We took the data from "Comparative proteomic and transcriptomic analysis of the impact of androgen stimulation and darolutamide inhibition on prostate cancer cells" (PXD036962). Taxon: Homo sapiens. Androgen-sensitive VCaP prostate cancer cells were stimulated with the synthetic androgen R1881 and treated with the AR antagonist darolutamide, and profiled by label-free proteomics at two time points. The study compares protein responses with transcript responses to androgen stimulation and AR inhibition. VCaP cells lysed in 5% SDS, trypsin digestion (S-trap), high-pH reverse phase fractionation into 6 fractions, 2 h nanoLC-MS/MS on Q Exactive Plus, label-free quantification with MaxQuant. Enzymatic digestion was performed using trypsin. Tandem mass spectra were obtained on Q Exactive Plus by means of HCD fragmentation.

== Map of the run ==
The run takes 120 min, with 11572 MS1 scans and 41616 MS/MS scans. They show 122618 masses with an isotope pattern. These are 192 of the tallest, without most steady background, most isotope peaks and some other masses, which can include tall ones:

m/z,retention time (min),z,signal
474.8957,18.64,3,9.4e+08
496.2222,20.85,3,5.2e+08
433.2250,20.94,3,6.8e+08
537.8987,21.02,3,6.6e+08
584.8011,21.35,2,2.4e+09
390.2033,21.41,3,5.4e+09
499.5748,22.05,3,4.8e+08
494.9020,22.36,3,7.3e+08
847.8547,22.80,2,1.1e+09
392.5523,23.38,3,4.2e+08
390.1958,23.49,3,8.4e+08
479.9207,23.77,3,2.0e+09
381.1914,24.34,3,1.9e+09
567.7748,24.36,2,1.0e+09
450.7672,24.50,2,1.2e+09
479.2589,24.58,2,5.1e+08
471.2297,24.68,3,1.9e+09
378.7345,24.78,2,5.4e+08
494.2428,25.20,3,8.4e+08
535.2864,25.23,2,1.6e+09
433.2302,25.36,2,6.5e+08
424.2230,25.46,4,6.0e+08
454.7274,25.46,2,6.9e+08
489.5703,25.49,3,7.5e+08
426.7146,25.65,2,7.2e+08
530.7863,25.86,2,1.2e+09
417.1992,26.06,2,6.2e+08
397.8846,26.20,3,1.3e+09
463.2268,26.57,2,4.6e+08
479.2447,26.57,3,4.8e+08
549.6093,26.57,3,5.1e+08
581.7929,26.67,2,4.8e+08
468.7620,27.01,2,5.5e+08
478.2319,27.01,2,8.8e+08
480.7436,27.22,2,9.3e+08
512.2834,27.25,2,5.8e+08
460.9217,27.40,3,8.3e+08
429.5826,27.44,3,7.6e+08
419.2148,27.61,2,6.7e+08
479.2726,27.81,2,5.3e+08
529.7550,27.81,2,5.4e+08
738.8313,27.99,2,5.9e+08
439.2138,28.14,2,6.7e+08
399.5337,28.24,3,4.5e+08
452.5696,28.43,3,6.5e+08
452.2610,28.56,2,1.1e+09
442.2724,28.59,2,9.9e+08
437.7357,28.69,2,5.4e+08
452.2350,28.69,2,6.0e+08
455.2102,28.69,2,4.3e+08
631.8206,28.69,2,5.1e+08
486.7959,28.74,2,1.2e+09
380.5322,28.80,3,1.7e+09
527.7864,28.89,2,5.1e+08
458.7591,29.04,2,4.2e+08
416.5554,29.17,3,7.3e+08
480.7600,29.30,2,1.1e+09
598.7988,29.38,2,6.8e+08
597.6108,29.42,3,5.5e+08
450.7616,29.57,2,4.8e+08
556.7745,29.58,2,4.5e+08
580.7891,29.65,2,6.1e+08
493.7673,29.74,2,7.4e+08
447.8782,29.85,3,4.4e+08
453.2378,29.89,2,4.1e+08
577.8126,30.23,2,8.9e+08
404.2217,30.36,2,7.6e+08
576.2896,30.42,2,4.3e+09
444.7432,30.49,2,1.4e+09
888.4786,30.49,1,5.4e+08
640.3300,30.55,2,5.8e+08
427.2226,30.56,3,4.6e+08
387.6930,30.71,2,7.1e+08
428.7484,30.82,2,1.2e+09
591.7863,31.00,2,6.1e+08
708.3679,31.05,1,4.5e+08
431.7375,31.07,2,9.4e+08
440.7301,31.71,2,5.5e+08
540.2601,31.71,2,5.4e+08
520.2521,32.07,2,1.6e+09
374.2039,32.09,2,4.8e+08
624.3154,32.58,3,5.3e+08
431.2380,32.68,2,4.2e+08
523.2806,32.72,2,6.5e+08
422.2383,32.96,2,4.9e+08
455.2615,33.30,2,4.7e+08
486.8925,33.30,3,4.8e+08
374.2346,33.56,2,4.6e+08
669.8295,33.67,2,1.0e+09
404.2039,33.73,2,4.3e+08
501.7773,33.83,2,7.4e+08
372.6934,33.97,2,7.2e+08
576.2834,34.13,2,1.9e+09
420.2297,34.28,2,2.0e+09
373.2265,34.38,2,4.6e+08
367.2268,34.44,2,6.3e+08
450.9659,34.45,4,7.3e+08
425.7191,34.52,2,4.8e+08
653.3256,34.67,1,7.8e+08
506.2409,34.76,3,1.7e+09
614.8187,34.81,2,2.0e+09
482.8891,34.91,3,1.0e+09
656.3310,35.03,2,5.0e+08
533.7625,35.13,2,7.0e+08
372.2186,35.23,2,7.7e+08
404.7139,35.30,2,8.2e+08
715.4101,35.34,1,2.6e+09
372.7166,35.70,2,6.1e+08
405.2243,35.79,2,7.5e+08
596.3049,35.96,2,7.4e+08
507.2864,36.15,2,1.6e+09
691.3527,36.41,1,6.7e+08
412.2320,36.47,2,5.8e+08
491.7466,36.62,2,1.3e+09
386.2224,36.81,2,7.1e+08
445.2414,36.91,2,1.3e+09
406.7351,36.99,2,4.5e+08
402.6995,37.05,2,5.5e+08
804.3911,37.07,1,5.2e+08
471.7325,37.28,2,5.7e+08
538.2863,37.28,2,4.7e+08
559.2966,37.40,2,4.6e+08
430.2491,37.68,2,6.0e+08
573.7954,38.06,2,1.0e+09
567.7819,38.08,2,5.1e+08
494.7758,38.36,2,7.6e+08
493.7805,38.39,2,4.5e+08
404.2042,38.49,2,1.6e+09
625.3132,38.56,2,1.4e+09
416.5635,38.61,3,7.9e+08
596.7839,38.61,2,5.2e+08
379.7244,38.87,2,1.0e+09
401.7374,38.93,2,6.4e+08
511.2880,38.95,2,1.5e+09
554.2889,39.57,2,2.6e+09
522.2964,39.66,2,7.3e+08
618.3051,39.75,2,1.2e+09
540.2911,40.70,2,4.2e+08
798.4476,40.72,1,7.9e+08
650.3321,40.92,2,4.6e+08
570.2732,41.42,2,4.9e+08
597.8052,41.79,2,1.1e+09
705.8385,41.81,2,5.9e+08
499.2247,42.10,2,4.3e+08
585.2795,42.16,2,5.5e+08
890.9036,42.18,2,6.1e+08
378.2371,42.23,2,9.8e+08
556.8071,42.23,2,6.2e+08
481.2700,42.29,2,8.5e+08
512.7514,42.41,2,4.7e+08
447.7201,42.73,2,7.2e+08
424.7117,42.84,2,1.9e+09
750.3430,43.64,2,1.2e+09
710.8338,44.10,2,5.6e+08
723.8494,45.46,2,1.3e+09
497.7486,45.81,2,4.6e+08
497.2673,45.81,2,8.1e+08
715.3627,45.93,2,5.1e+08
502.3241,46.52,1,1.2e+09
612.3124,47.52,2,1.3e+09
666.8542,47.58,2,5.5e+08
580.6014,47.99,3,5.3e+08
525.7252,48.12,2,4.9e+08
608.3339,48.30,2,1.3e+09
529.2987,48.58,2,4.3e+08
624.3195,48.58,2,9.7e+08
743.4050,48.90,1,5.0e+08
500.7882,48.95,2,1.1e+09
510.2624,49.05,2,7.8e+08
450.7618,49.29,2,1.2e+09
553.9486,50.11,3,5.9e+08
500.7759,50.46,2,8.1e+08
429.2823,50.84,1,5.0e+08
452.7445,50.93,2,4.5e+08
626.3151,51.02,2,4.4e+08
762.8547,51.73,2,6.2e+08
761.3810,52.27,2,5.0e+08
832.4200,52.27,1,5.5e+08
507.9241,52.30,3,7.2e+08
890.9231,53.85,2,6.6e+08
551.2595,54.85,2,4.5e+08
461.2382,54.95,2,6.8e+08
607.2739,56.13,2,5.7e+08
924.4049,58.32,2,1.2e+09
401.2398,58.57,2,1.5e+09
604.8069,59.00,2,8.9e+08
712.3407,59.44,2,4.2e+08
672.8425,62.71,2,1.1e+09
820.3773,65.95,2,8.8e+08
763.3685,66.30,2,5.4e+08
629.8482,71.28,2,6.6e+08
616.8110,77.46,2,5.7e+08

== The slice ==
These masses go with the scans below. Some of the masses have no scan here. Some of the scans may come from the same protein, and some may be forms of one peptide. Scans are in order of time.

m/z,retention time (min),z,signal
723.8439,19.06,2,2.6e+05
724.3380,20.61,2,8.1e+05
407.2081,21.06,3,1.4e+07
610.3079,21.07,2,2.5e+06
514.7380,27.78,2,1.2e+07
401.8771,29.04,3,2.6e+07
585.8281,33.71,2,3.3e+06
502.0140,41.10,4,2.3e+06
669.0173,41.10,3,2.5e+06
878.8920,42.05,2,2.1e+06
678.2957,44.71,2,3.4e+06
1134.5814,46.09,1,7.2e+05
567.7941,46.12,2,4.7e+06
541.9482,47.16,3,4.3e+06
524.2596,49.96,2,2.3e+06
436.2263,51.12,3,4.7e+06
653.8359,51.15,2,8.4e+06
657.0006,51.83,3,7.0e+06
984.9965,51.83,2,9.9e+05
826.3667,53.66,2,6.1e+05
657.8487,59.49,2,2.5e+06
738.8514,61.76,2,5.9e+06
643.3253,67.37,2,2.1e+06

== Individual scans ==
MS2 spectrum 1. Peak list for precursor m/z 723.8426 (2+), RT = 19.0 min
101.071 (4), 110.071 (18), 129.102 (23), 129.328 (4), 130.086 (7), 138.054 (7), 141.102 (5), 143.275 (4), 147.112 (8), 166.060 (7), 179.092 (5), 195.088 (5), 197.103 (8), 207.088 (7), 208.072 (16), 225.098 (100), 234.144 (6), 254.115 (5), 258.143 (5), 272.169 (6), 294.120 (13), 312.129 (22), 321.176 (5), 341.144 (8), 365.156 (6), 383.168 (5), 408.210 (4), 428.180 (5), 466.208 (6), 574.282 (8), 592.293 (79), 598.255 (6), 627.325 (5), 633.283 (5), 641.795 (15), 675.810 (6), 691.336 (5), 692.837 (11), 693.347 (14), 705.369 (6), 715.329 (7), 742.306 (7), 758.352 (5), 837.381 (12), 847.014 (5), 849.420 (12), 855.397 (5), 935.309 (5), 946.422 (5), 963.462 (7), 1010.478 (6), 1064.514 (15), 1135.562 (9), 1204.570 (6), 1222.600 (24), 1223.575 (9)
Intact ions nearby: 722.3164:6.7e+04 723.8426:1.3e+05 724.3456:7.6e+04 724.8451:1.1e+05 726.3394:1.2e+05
What it could be: {"SHSATNGSIPSSSSK": 0.99}
Protein: Macoilin (MACO1, Q8N5G2)
Peak identities:
b2 225.098
y6 592.293
y13 1222.600
y1-18 129.102
b3 312.129
Imm-H 110.071
b14-18^2 641.795
y11 1064.514
b3-18 294.120
b9-18 837.381
y9 849.420
y12 1135.562
y1 147.112
a2 197.103
y6-18 574.282
y10 963.462
precursor-17^2 715.329
b8 742.306
y1-17 130.086
b2-18 207.088
y13-18 1204.570
y2 234.144
y7 705.369
b5-18 466.208
b6 598.255
b4-18 365.156
b4 383.168
b9 855.397
y3 321.176
internal GSI 258.143
y4 408.210

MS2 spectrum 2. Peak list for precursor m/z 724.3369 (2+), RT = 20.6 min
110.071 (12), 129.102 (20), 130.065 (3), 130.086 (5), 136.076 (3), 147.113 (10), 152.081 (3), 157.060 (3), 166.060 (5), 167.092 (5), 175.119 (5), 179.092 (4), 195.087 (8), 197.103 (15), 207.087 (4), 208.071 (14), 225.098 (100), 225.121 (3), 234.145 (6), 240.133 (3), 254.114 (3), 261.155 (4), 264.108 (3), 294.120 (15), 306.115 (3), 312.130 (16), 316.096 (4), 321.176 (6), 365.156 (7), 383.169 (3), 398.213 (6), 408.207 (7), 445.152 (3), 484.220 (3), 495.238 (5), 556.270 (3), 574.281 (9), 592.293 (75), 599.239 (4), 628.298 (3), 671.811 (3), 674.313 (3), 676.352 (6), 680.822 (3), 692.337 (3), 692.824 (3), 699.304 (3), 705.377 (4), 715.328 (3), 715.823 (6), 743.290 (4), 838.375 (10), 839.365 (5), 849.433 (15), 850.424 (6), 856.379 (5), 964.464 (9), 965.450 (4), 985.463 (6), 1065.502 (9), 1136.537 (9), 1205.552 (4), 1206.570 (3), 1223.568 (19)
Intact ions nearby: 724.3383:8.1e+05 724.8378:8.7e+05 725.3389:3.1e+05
Compared with scan 1, the neutral mass is about 0.99 Da heavier. The peaks in common include scan 1's b4, y1, y2, y3, y4, y6, y7 and y9. Shifted by that mass: scan 1's b6 to 599.239, b8 to 743.290, b9 to 856.379, y10 to 964.464, y11 to 1065.502.
What it could be: {"SHSATN[Deamidated]GSIPSSSSK": 0.99}
Protein: Macoilin (MACO1, Q8N5G2)
Peak identities:
b2 225.098
y6 592.293
y1-18 129.102
y13 1223.568
b3 312.130
y9 849.433
a2 197.103
b3-18 294.120
Imm-H 110.071
y1 147.113
b9-18 838.375
y6-18 574.281
y11 1065.502
y10 964.464
y12 1136.537
b4-18 365.156
y4 408.207
precursor-17^2 715.823
y3 321.176
y2 234.145
b9-17 839.365
y5 495.238
b9 856.379
y1-17 130.086
y13-18 1205.552
b2-18 207.087
b6 599.239
b8 743.290
y7 705.377
y14^2 680.822
y14-18^2 671.811
precursor-18^2 715.328
b4 383.169
y13-17 1206.570
b5 484.220

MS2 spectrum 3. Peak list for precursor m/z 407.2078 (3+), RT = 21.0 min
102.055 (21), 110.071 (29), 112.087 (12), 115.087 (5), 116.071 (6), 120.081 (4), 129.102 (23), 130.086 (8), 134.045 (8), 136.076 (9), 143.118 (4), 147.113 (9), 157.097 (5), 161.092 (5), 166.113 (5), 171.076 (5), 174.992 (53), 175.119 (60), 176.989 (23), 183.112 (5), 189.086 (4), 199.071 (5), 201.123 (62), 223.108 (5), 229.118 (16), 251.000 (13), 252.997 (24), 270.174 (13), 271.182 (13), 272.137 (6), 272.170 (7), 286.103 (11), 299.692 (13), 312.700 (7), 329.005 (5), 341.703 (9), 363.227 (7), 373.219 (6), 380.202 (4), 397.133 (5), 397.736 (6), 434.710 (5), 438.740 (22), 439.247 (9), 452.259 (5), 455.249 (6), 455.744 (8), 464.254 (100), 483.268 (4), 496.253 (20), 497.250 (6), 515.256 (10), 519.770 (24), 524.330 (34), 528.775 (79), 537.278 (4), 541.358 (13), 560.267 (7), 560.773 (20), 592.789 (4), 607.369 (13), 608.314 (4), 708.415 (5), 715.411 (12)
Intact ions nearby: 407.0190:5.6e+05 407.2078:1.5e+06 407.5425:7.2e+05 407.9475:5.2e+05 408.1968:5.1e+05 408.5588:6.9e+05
What it could be: {"VEDSTM[Oxidation]PIRR": 0.99}
Protein: Heterochromatin protein 1-binding protein 3 (HP1BP3, Q5SSJ5)
Peak identities:
y8-64^2 464.254
y9-64^2 528.775
a2 201.123
y1 175.119
y4-17 524.330
y7^2 438.740
Imm-E 102.055
y8^2 496.253
y9^2 560.773
b2 229.118
y4^2 271.182
y4 541.358
Imm-R-17 112.087
y2^2 166.113

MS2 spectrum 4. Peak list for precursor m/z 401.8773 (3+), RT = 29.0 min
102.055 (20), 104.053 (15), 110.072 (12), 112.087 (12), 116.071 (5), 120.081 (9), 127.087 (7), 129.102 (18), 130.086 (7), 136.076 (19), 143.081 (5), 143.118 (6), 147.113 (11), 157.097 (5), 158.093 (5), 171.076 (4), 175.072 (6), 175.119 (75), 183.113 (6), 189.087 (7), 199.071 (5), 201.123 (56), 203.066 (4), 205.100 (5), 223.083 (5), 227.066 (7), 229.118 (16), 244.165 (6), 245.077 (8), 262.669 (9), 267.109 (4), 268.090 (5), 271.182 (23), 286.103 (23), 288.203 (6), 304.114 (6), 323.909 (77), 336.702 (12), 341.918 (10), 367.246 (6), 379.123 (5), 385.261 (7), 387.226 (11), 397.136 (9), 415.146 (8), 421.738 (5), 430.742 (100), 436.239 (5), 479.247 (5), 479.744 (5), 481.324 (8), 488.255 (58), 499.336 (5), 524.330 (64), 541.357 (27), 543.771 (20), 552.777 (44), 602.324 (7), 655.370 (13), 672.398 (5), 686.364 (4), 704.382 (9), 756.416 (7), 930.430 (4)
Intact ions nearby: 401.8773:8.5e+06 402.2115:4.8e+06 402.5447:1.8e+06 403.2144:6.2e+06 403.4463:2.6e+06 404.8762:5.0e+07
Relative to scan 3, this peptide measures about 15.99 Da lighter. Recurring here: scan 3's b2, y1, y4 and y4^2. Shifted by that mass, divided by the ion's charge: scan 3's y7^2 to 430.742, y8^2 to 488.255, y9^2 to 552.777.
What it could be: {"VEDSTMPIRR": 0.99}
Protein: Heterochromatin protein 1-binding protein 3 (HP1BP3, Q5SSJ5)
Peak identities:
y7^2 430.742
y1 175.119
y4-17 524.330
y8^2 488.255
a2 201.123
y9^2 552.777
y4 541.357
y4^2 271.182
internal DST-18 286.103
y9-18^2 543.771
Imm-E 102.055
b2 229.118
Imm-M 104.053
y5-17 655.370
y5^2 336.702
Imm-R-17 112.087
y6^2 387.226
y4-17^2 262.669
internal ED 245.077
internal ED-18 227.066
internal ST 189.087
y6-17 756.416
internal PIR 367.246
internal DS-28 175.072
internal DST 304.114
y8-17^2 479.744
y5 672.398
y1-17 158.093
y8-18^2 479.247
y7-18^2 421.738
internal ST-18 171.076
internal DS 203.066

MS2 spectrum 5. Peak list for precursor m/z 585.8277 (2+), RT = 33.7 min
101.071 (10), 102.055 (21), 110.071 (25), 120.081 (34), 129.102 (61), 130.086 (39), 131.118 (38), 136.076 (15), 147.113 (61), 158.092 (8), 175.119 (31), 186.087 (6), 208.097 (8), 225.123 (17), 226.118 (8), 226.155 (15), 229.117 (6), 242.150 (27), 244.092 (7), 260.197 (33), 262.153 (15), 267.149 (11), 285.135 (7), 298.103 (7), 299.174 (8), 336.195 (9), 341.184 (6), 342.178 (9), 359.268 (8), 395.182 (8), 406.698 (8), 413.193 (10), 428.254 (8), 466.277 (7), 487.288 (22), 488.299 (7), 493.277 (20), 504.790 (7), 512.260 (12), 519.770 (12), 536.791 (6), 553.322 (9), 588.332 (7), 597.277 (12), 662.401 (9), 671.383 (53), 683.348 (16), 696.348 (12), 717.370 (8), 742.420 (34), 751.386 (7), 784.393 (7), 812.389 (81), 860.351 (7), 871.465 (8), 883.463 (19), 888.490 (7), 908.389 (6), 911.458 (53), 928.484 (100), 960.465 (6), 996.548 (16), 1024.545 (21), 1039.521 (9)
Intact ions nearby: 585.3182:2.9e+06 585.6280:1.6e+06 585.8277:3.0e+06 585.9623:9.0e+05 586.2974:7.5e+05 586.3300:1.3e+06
What it could be: {"RSPQDVEVLK": 0.90}
Protein: A-kinase anchor protein 9 (AKAP9, Q99996)
Peak identities:
b7 812.389
y1-18 129.102
y1 147.113
b8 911.458
y1-17 130.086
y2 260.197
Imm-E 102.055
b9 1024.545
a8 883.463
a9 996.548
b6 683.348
Imm-Q 101.071
b6^2 342.178
y3 359.268
b7^2 406.698
a7 784.393

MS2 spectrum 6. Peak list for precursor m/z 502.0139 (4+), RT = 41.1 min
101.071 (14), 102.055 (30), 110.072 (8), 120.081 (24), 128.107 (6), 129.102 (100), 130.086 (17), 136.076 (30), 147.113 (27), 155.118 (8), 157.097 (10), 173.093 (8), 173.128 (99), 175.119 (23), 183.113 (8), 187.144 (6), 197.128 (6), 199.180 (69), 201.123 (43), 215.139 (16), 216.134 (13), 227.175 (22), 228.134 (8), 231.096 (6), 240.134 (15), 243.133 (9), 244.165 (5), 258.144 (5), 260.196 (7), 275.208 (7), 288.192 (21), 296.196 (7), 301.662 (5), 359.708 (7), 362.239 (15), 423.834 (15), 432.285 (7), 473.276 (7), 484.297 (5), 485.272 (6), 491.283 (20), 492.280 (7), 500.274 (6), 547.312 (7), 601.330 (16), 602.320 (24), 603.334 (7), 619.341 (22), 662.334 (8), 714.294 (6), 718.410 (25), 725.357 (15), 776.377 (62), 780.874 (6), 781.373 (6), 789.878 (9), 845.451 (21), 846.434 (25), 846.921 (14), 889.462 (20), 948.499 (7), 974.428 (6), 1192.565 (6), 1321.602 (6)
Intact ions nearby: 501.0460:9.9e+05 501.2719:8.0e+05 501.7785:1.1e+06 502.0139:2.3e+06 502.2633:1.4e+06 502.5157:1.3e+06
What it could be: {"LSILEKEDETEVQESKK": 0.99}
Protein: A-kinase anchor protein 9 (AKAP9, Q99996)
Peak identities:
y1-18 129.102
a2 173.128
b2 201.123
Imm-E 102.055
y1 147.113
y6 718.410
y5 619.341
y4 491.283
y1-17 130.086
y5-18 601.330
y12^2 725.357
y3 362.239
Imm-Q 101.071
y13^2 789.878
b2-18 183.113
y4-18 473.276
b3-18 296.196
y6^2 359.708
y8 948.499
y2 275.208
y13-18^2 isotope 781.373
y10 1192.565
y13-18^2 780.874
y11 1321.602
internal LEKE 500.274
y5-17^2 301.662

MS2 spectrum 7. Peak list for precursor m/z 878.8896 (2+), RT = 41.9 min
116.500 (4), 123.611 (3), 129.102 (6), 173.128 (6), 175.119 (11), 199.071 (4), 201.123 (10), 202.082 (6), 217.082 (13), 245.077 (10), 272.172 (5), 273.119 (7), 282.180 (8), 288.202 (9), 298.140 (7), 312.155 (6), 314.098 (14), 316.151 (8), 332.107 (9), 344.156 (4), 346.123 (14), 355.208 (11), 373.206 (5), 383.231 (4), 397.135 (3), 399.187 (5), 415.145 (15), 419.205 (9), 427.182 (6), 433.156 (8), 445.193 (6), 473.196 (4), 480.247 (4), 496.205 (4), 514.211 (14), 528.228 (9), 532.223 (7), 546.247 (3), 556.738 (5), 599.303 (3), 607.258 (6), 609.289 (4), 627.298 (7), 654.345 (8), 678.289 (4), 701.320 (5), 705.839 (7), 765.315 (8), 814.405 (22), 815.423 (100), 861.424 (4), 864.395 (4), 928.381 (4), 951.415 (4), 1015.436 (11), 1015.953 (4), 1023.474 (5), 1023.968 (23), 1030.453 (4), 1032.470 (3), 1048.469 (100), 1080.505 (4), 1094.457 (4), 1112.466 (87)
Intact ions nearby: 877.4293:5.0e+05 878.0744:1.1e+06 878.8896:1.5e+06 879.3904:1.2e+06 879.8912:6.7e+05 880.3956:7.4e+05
What it could be: {"VTDESIPSYSGSDM[Oxidation]PR": 0.99}
Protein: A-kinase anchor protein 9 (AKAP9, Q99996)
Peak identities:
y10-64 1048.469
y10 1112.466
internal DES-18 314.098
b5-18 514.211
internal TDE 346.123
y1 175.119
y3-64 355.208
b2 201.123
y3 419.205
internal DES 332.107
y7 765.315
internal TDES 433.156
b3 316.151
b3-18 298.140
b5 532.223
b6-18 627.298
b4-18 427.182
b4 445.193
a2 173.128
y2 272.172
y10^2 556.738
y7-64 701.320
y6 678.289
y9-64 951.415
y10-18 1094.457
y8 928.381

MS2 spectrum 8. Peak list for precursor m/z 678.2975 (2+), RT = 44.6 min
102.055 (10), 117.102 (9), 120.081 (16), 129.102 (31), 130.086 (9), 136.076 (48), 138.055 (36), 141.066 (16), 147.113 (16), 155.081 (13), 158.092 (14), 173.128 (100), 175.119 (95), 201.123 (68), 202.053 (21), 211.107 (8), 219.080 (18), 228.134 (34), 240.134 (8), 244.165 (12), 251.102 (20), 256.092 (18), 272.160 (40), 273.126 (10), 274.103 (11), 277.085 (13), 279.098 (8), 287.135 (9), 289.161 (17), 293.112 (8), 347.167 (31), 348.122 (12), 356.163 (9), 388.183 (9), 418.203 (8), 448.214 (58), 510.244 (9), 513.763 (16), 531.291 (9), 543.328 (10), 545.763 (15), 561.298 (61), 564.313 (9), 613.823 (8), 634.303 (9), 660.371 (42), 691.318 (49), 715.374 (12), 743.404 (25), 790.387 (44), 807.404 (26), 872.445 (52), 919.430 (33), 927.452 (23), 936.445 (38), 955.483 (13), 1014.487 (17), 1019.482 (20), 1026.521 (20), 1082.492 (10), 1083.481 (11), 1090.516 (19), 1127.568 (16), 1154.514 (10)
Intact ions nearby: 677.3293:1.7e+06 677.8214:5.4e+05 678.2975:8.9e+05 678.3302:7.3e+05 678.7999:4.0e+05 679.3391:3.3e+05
What it could be: {"GTDYEVC[Carbamidomethyl]IENR": 0.99}
Protein: Leukemia inhibitory factor receptor (LIFR, P42702)
Peak identities:
y1 175.119
y5 691.318
Imm-Y 136.076
y6 790.387
y7 919.430
b3-18 256.092
y2 289.161
b2-18 141.066
y1-17 158.092
b3 274.103
y8 1082.492
Imm-E 102.055
y4 531.291
y3 418.203

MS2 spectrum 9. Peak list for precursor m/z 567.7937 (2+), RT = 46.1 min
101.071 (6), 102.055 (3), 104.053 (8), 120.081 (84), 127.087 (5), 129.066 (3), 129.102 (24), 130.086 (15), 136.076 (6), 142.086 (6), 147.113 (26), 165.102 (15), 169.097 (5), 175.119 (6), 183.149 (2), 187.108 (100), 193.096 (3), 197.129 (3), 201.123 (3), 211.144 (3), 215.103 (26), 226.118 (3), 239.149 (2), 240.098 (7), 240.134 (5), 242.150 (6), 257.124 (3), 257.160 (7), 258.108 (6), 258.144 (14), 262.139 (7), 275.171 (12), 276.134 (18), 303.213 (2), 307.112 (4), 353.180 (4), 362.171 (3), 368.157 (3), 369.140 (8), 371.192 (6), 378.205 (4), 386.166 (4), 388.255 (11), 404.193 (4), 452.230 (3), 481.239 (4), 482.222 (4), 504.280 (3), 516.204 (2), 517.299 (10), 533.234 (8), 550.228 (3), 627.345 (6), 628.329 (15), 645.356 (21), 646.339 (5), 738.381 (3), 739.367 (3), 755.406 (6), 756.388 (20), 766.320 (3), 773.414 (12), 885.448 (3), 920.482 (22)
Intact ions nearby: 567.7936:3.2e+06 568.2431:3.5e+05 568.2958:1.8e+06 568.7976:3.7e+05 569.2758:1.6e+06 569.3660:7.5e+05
What it could be: {"DVFQQEIQK": 0.99}
Protein: A-kinase anchor protein 9 (AKAP9, Q99996)
Peak identities:
a2 187.108
Imm-F 120.081
y1 147.113
b2 215.103
y1-18 129.102
y7 920.482
y5 645.356
y6-17 756.388
internal FQ 276.134
y5-17 628.329
y1-17 130.086
y2-17 258.144
y6 773.414
y2 275.171
y3 388.255
y4 517.299
internal FQQE 533.234
internal QE-18 240.098
y2-18 257.160
y6-18 755.406
internal QE 258.108
y5-18 627.345
internal QEI 371.192
Imm-Q 101.071
internal IQ 242.150
internal FQQ 404.193
y6-18^2 378.205
internal QEI-18 353.180
internal QQE 386.166
internal QQ 257.124
Imm-E 102.055
b3 362.171
y7-17^2 452.230
internal QQE-18 368.157

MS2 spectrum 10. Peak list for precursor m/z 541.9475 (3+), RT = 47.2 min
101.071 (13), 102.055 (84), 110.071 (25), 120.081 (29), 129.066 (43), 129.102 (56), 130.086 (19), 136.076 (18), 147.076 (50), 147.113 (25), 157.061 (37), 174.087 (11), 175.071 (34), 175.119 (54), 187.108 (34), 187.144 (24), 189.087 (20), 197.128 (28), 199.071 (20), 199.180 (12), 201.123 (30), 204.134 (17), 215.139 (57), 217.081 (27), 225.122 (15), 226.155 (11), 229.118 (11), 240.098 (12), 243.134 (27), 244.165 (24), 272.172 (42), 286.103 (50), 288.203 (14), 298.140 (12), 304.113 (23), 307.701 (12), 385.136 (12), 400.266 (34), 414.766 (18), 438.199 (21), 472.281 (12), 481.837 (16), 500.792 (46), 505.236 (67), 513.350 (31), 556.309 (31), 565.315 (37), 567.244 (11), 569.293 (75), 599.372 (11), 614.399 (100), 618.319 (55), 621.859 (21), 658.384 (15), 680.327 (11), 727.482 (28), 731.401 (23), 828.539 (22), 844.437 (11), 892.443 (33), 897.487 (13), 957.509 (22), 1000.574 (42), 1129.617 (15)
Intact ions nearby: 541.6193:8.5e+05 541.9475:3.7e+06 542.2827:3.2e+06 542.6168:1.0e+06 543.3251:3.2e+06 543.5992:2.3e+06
What it could be: {"KPEDVPPEILSNER selected as M+1": 0.90}
Protein: A-kinase anchor protein 9 (AKAP9, Q99996)
Peak identities:
Imm-E 102.055
b5 569.293
y4 505.236
y5 618.319
y1 175.119
b8 892.443
y6 731.401
y8 957.509
b2 226.155

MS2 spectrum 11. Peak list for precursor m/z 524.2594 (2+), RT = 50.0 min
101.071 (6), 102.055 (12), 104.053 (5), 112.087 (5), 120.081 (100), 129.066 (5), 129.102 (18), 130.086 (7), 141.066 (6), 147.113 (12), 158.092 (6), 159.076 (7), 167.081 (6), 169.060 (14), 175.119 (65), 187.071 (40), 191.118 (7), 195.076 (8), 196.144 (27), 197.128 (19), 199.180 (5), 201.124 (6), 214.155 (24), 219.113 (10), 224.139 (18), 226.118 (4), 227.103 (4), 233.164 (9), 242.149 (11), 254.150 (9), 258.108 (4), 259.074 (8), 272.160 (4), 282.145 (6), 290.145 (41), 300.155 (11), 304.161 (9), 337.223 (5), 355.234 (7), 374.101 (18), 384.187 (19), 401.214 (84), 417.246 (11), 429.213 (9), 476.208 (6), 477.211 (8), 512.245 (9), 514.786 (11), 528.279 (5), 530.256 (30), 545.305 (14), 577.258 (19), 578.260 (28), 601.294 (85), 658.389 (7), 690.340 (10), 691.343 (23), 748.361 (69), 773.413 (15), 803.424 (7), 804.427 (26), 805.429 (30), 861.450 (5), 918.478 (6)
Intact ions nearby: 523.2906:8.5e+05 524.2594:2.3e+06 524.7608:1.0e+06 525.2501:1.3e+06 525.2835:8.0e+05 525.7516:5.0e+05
What it could be: {"EGLFAEPER": 0.99}
Protein: WASP homolog-associated protein with actin, membranes and microtubules (WHAMM, Q8TF30)
Peak identities:
Imm-F 120.081
y5 601.294
y3 401.214
y6 748.361
y1 175.119
b2 187.071
y4 530.256
y3-17 384.187
b2-18 169.060
a1 102.055
b3 300.155
internal FA 219.113
y2 304.161
y4-18 512.245
b4-18 429.213
a2 159.076
internal FA-28 191.118
y1-17 158.092
b3-18 282.145
y7 861.450
Imm-R-17 112.087
internal EP 227.103
a3 272.160
Likely co-fragmented peptide: QLLLTADDR, charge 2, m/z 522.79; its peaks: b2 242.149, y2 290.145, b3 355.234, y4 476.208, y5 577.258, y6 690.340, y7 803.424

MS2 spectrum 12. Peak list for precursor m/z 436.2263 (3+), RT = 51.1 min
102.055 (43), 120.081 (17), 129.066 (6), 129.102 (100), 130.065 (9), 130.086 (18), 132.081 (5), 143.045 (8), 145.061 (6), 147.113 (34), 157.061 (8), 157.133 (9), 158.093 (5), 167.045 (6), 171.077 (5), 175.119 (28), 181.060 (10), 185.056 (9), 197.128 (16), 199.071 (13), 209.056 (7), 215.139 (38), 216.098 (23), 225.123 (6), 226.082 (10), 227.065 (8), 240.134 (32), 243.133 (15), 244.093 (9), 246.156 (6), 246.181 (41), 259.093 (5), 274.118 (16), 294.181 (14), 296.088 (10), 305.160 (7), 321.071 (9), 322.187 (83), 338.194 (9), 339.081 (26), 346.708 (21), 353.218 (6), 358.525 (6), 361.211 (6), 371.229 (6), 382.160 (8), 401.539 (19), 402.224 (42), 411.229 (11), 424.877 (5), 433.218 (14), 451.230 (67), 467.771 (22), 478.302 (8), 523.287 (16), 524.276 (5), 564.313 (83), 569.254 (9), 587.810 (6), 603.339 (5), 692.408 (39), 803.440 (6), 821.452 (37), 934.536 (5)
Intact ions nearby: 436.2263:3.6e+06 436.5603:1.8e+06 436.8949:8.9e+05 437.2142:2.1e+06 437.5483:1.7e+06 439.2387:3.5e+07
What it could be: {"NEEIEKLEFR": 0.99}
Protein: A-kinase anchor protein 9 (AKAP9, Q99996)
Peak identities:
y2 322.187
y4 564.313
y3 451.230
Imm-E 102.055
y6-18^2 402.224
y5 692.408
internal EI-28 215.139
y6 821.452
y1 175.119
a2 216.098
y7^2 467.771
y5^2 346.708
Imm-F 120.081
y8-18^2 523.287
internal EI 243.133
y3-18 433.218
y6^2 411.229
b2-18 226.082
b2 244.093
y5-17^2 338.194
b2-17 227.065
y2-17 305.160
internal EI-18 225.123
internal IEK 371.229
y9-18^2 587.810
y6-18 803.440
internal IEK-18 353.218
internal EE 259.093
y1-17 158.093
y7 934.536

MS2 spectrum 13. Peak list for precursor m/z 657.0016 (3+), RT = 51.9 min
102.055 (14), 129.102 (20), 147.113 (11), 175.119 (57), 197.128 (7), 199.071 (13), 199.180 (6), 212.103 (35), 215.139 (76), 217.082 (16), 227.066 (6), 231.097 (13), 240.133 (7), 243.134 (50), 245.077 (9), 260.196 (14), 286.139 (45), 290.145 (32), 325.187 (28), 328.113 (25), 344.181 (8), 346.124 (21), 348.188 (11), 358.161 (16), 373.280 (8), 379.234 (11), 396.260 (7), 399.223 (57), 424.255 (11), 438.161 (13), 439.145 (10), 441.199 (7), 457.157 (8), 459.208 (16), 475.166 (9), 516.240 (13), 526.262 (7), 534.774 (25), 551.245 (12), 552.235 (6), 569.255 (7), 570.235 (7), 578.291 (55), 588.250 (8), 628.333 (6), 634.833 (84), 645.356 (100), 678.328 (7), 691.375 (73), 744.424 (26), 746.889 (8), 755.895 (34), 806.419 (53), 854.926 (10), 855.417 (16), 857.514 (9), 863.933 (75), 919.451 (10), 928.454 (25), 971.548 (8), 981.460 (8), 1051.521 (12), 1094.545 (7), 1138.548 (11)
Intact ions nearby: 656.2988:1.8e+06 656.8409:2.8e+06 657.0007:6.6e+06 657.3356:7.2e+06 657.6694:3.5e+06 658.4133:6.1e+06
What it could be: {"IEDTEIISPVAERPEDR": 0.99}
Protein: Leukemia inhibitory factor receptor (LIFR, P42702)
Peak identities:
y11^2 634.833
a2 215.139
y15^2 863.933
y12^2 691.375
y1 175.119
y10^2 578.291
y14^2 806.419
b2 243.134
y13^2 755.895
y2 290.145
y16^2 928.454
internal EDT-18 328.113
y9^2 534.774
internal EDT 346.124
internal DT 217.082
b3 358.161
b4 459.208
y15-17^2 855.417
Imm-E 102.055
y4 516.240
internal TE 231.097
internal DT-18 199.071
y9-17 1051.521
y10-17 1138.548
y15-18^2 854.926
y16-18^2 919.451
internal EDTE 475.166
b5 588.250
y13-18^2 746.889
internal TEI 344.181
internal PV 197.128
b4-18 441.199
b5-18 570.235
y9-17^2 526.262
Likely co-fragmented peptide: EDPNLVPSISNK, charge 2, m/z 656.84; its peaks: y1 147.113, b2 245.077, y3 348.188, b5 569.255, y6 645.356, y7 744.424, y8 857.514, y9 971.548

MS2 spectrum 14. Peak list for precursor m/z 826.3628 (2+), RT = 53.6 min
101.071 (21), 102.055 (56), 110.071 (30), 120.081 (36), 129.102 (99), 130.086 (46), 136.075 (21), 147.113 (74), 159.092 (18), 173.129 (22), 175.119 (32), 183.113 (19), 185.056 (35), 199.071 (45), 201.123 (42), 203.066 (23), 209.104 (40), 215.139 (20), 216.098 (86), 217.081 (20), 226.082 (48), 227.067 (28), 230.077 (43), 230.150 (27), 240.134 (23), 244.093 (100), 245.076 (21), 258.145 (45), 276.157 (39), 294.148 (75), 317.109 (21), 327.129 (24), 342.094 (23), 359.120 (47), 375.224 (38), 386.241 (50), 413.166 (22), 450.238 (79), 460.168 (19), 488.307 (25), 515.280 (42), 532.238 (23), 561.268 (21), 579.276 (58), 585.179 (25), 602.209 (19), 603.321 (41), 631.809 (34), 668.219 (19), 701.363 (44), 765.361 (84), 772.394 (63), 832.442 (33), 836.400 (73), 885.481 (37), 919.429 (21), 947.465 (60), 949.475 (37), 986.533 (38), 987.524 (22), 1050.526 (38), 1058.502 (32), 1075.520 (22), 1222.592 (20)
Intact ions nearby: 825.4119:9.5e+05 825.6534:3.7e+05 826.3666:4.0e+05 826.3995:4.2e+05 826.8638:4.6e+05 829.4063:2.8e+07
What it could be: {"NEDNETLAWEGVM[Oxidation]K": 0.90}
Protein: Transient receptor potential cation channel subfamily M member 8 (TRPM8, Q7Z2W7)
Peak identities:
b2 244.093
y1-18 129.102
a2 216.098
y6 765.361
y4 450.238
y2 294.148
y1 147.113
y7 836.400
y7-64 772.394
y5 579.276
Imm-E 102.055
y4-64 386.241
b2-18 226.082
b3 359.120
y1-17 130.086
y6-64 701.363
y5-64 515.280
y9-64 986.533
y9 1050.526
y8-64 885.481
y8 949.475
b2-17 227.067
y2-64 230.150
b5-17 585.179
b3-17 342.094
y5-18 561.268
b5 602.209
internal DNET 460.168
Imm-W 159.092

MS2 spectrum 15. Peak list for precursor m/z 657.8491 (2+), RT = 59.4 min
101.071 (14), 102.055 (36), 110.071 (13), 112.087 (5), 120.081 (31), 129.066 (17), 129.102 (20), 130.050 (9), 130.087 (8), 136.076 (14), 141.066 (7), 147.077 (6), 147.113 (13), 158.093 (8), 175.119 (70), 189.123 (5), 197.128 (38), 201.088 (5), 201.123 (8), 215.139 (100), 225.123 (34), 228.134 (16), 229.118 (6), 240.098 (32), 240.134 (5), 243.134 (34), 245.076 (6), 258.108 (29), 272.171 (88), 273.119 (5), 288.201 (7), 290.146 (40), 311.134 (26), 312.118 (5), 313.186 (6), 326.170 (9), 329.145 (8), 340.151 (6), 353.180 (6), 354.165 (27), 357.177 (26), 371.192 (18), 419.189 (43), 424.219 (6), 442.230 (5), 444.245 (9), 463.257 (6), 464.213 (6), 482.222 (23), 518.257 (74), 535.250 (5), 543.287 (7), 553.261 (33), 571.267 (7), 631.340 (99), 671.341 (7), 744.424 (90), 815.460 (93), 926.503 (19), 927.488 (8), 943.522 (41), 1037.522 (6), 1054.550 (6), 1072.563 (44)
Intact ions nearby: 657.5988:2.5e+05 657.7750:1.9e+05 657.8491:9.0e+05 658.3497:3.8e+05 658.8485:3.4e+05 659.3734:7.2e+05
What it could be: {"ELEQALLVEDR": 0.99}
Protein: a variant or close relative of A-kinase anchor protein 9 (AKAP9, Q99996)
Peak identities:
a2 215.139
y5 631.340
y7 815.460
y6 744.424
y4 518.257
y1 175.119
y9 1072.563
y3 419.189
y8 943.522
y2 290.146
a1 102.055
b2 243.134
b2-18 225.123
b5-18 553.261
internal EQ-18 240.098
internal EQ 258.108
b3-18 354.165
internal EQA-18 311.134
b4-18 482.222
internal LEQ 371.192
Imm-Q 101.071
internal VE-28 201.123
internal EQA 329.145
y1-17 158.093
b5 571.267
internal QAL 313.186
internal LEQ-18 353.180
internal VE 229.118
internal ED 245.076
y8-18^2 463.257
y9-18 1054.550
internal LEQA 442.230
Imm-R-17 112.087
y2-17 273.119

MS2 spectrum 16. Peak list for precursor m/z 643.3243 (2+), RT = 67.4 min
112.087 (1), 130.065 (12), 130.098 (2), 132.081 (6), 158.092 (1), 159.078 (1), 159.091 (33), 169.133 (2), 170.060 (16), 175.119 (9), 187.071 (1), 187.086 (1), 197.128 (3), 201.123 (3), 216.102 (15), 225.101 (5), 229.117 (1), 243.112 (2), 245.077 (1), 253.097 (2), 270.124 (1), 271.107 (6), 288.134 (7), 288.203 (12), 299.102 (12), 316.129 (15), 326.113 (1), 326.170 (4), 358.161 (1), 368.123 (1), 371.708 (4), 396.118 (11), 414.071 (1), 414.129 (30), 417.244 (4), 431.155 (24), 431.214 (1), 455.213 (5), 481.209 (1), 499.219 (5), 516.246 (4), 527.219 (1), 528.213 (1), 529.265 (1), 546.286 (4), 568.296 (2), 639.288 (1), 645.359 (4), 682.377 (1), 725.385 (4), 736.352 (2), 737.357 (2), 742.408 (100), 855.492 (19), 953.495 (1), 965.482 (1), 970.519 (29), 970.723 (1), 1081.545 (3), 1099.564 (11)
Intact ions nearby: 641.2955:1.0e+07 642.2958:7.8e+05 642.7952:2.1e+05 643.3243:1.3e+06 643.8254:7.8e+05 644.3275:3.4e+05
What it could be: {"WEDIPVEELR": 0.99}
Protein: Leukemia inhibitory factor receptor (LIFR, P42702)
Peak identities:
y6 742.408
Imm-W 159.091
y8 970.519
b3 431.155
y7 855.492
b2 316.129
y2 288.203
y9 1099.564
y1 175.119
a2 288.134
internal EDIP 455.213
y3 417.244
y6-17 725.385
y6^2 371.708
y5 645.359
y4 546.286
internal DIP 326.170
y9-18 1081.545
internal PV 197.128
internal DI-28 201.123
internal PV-28 169.133
internal PVEEL 568.296
internal EDI 358.161
y1-17 158.092
Imm-R-17 112.087
internal ED 245.077
y8-17 953.495
internal DI 229.117
y4-17 529.265

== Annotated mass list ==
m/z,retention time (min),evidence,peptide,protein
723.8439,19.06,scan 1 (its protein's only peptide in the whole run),SHSATNGSIPSSSSK,MACO1 (rests on one peptide)
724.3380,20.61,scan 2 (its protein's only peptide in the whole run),SHSATN[Deamidated]GSIPSSSSK,MACO1 (rests on one peptide)
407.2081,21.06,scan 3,VEDSTM[Oxidation]PIRR,HP1BP3
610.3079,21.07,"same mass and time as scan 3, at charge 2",VEDSTM[Oxidation]PIRR,HP1BP3
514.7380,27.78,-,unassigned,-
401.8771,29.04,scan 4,VEDSTMPIRR,HP1BP3
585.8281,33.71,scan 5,RSPQDVEVLK,AKAP9
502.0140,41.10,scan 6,LSILEKEDETEVQESKK,AKAP9
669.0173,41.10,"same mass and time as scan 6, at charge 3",LSILEKEDETEVQESKK,AKAP9
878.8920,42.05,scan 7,VTDESIPSYSGSDM[Oxidation]PR,AKAP9
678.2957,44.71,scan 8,GTDYEVC[Carbamidomethyl]IENR,LIFR
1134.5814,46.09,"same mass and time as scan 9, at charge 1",DVFQQEIQK,AKAP9
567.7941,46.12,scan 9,DVFQQEIQK,AKAP9
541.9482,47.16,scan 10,KPEDVPPEILSNER selected as M+1,AKAP9
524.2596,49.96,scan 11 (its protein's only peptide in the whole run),EGLFAEPER,WHAMM (rests on one peptide)
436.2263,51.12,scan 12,NEEIEKLEFR,AKAP9
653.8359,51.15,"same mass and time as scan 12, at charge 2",NEEIEKLEFR,AKAP9
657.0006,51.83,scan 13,IEDTEIISPVAERPEDR,LIFR
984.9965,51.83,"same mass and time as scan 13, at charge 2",IEDTEIISPVAERPEDR,LIFR
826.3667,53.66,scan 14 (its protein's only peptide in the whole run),NEDNETLAWEGVM[Oxidation]K,TRPM8 (rests on one peptide)
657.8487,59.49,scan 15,ELEQALLVEDR,a variant or close relative of AKAP9
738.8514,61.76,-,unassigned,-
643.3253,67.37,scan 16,WEDIPVEELR,LIFR

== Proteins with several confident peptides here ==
- Scans 5, 6, 7, 9, 10, 12 and 15: 7 peptides of A-kinase anchor protein 9 (AKAP9, Q99996) or of its close relatives.
- Scans 8, 13 and 16: 3 peptides of Leukemia inhibitory factor receptor (LIFR, P42702). These scans cover residues 76-86, 744-753 and 920-936 of its 1097 residues.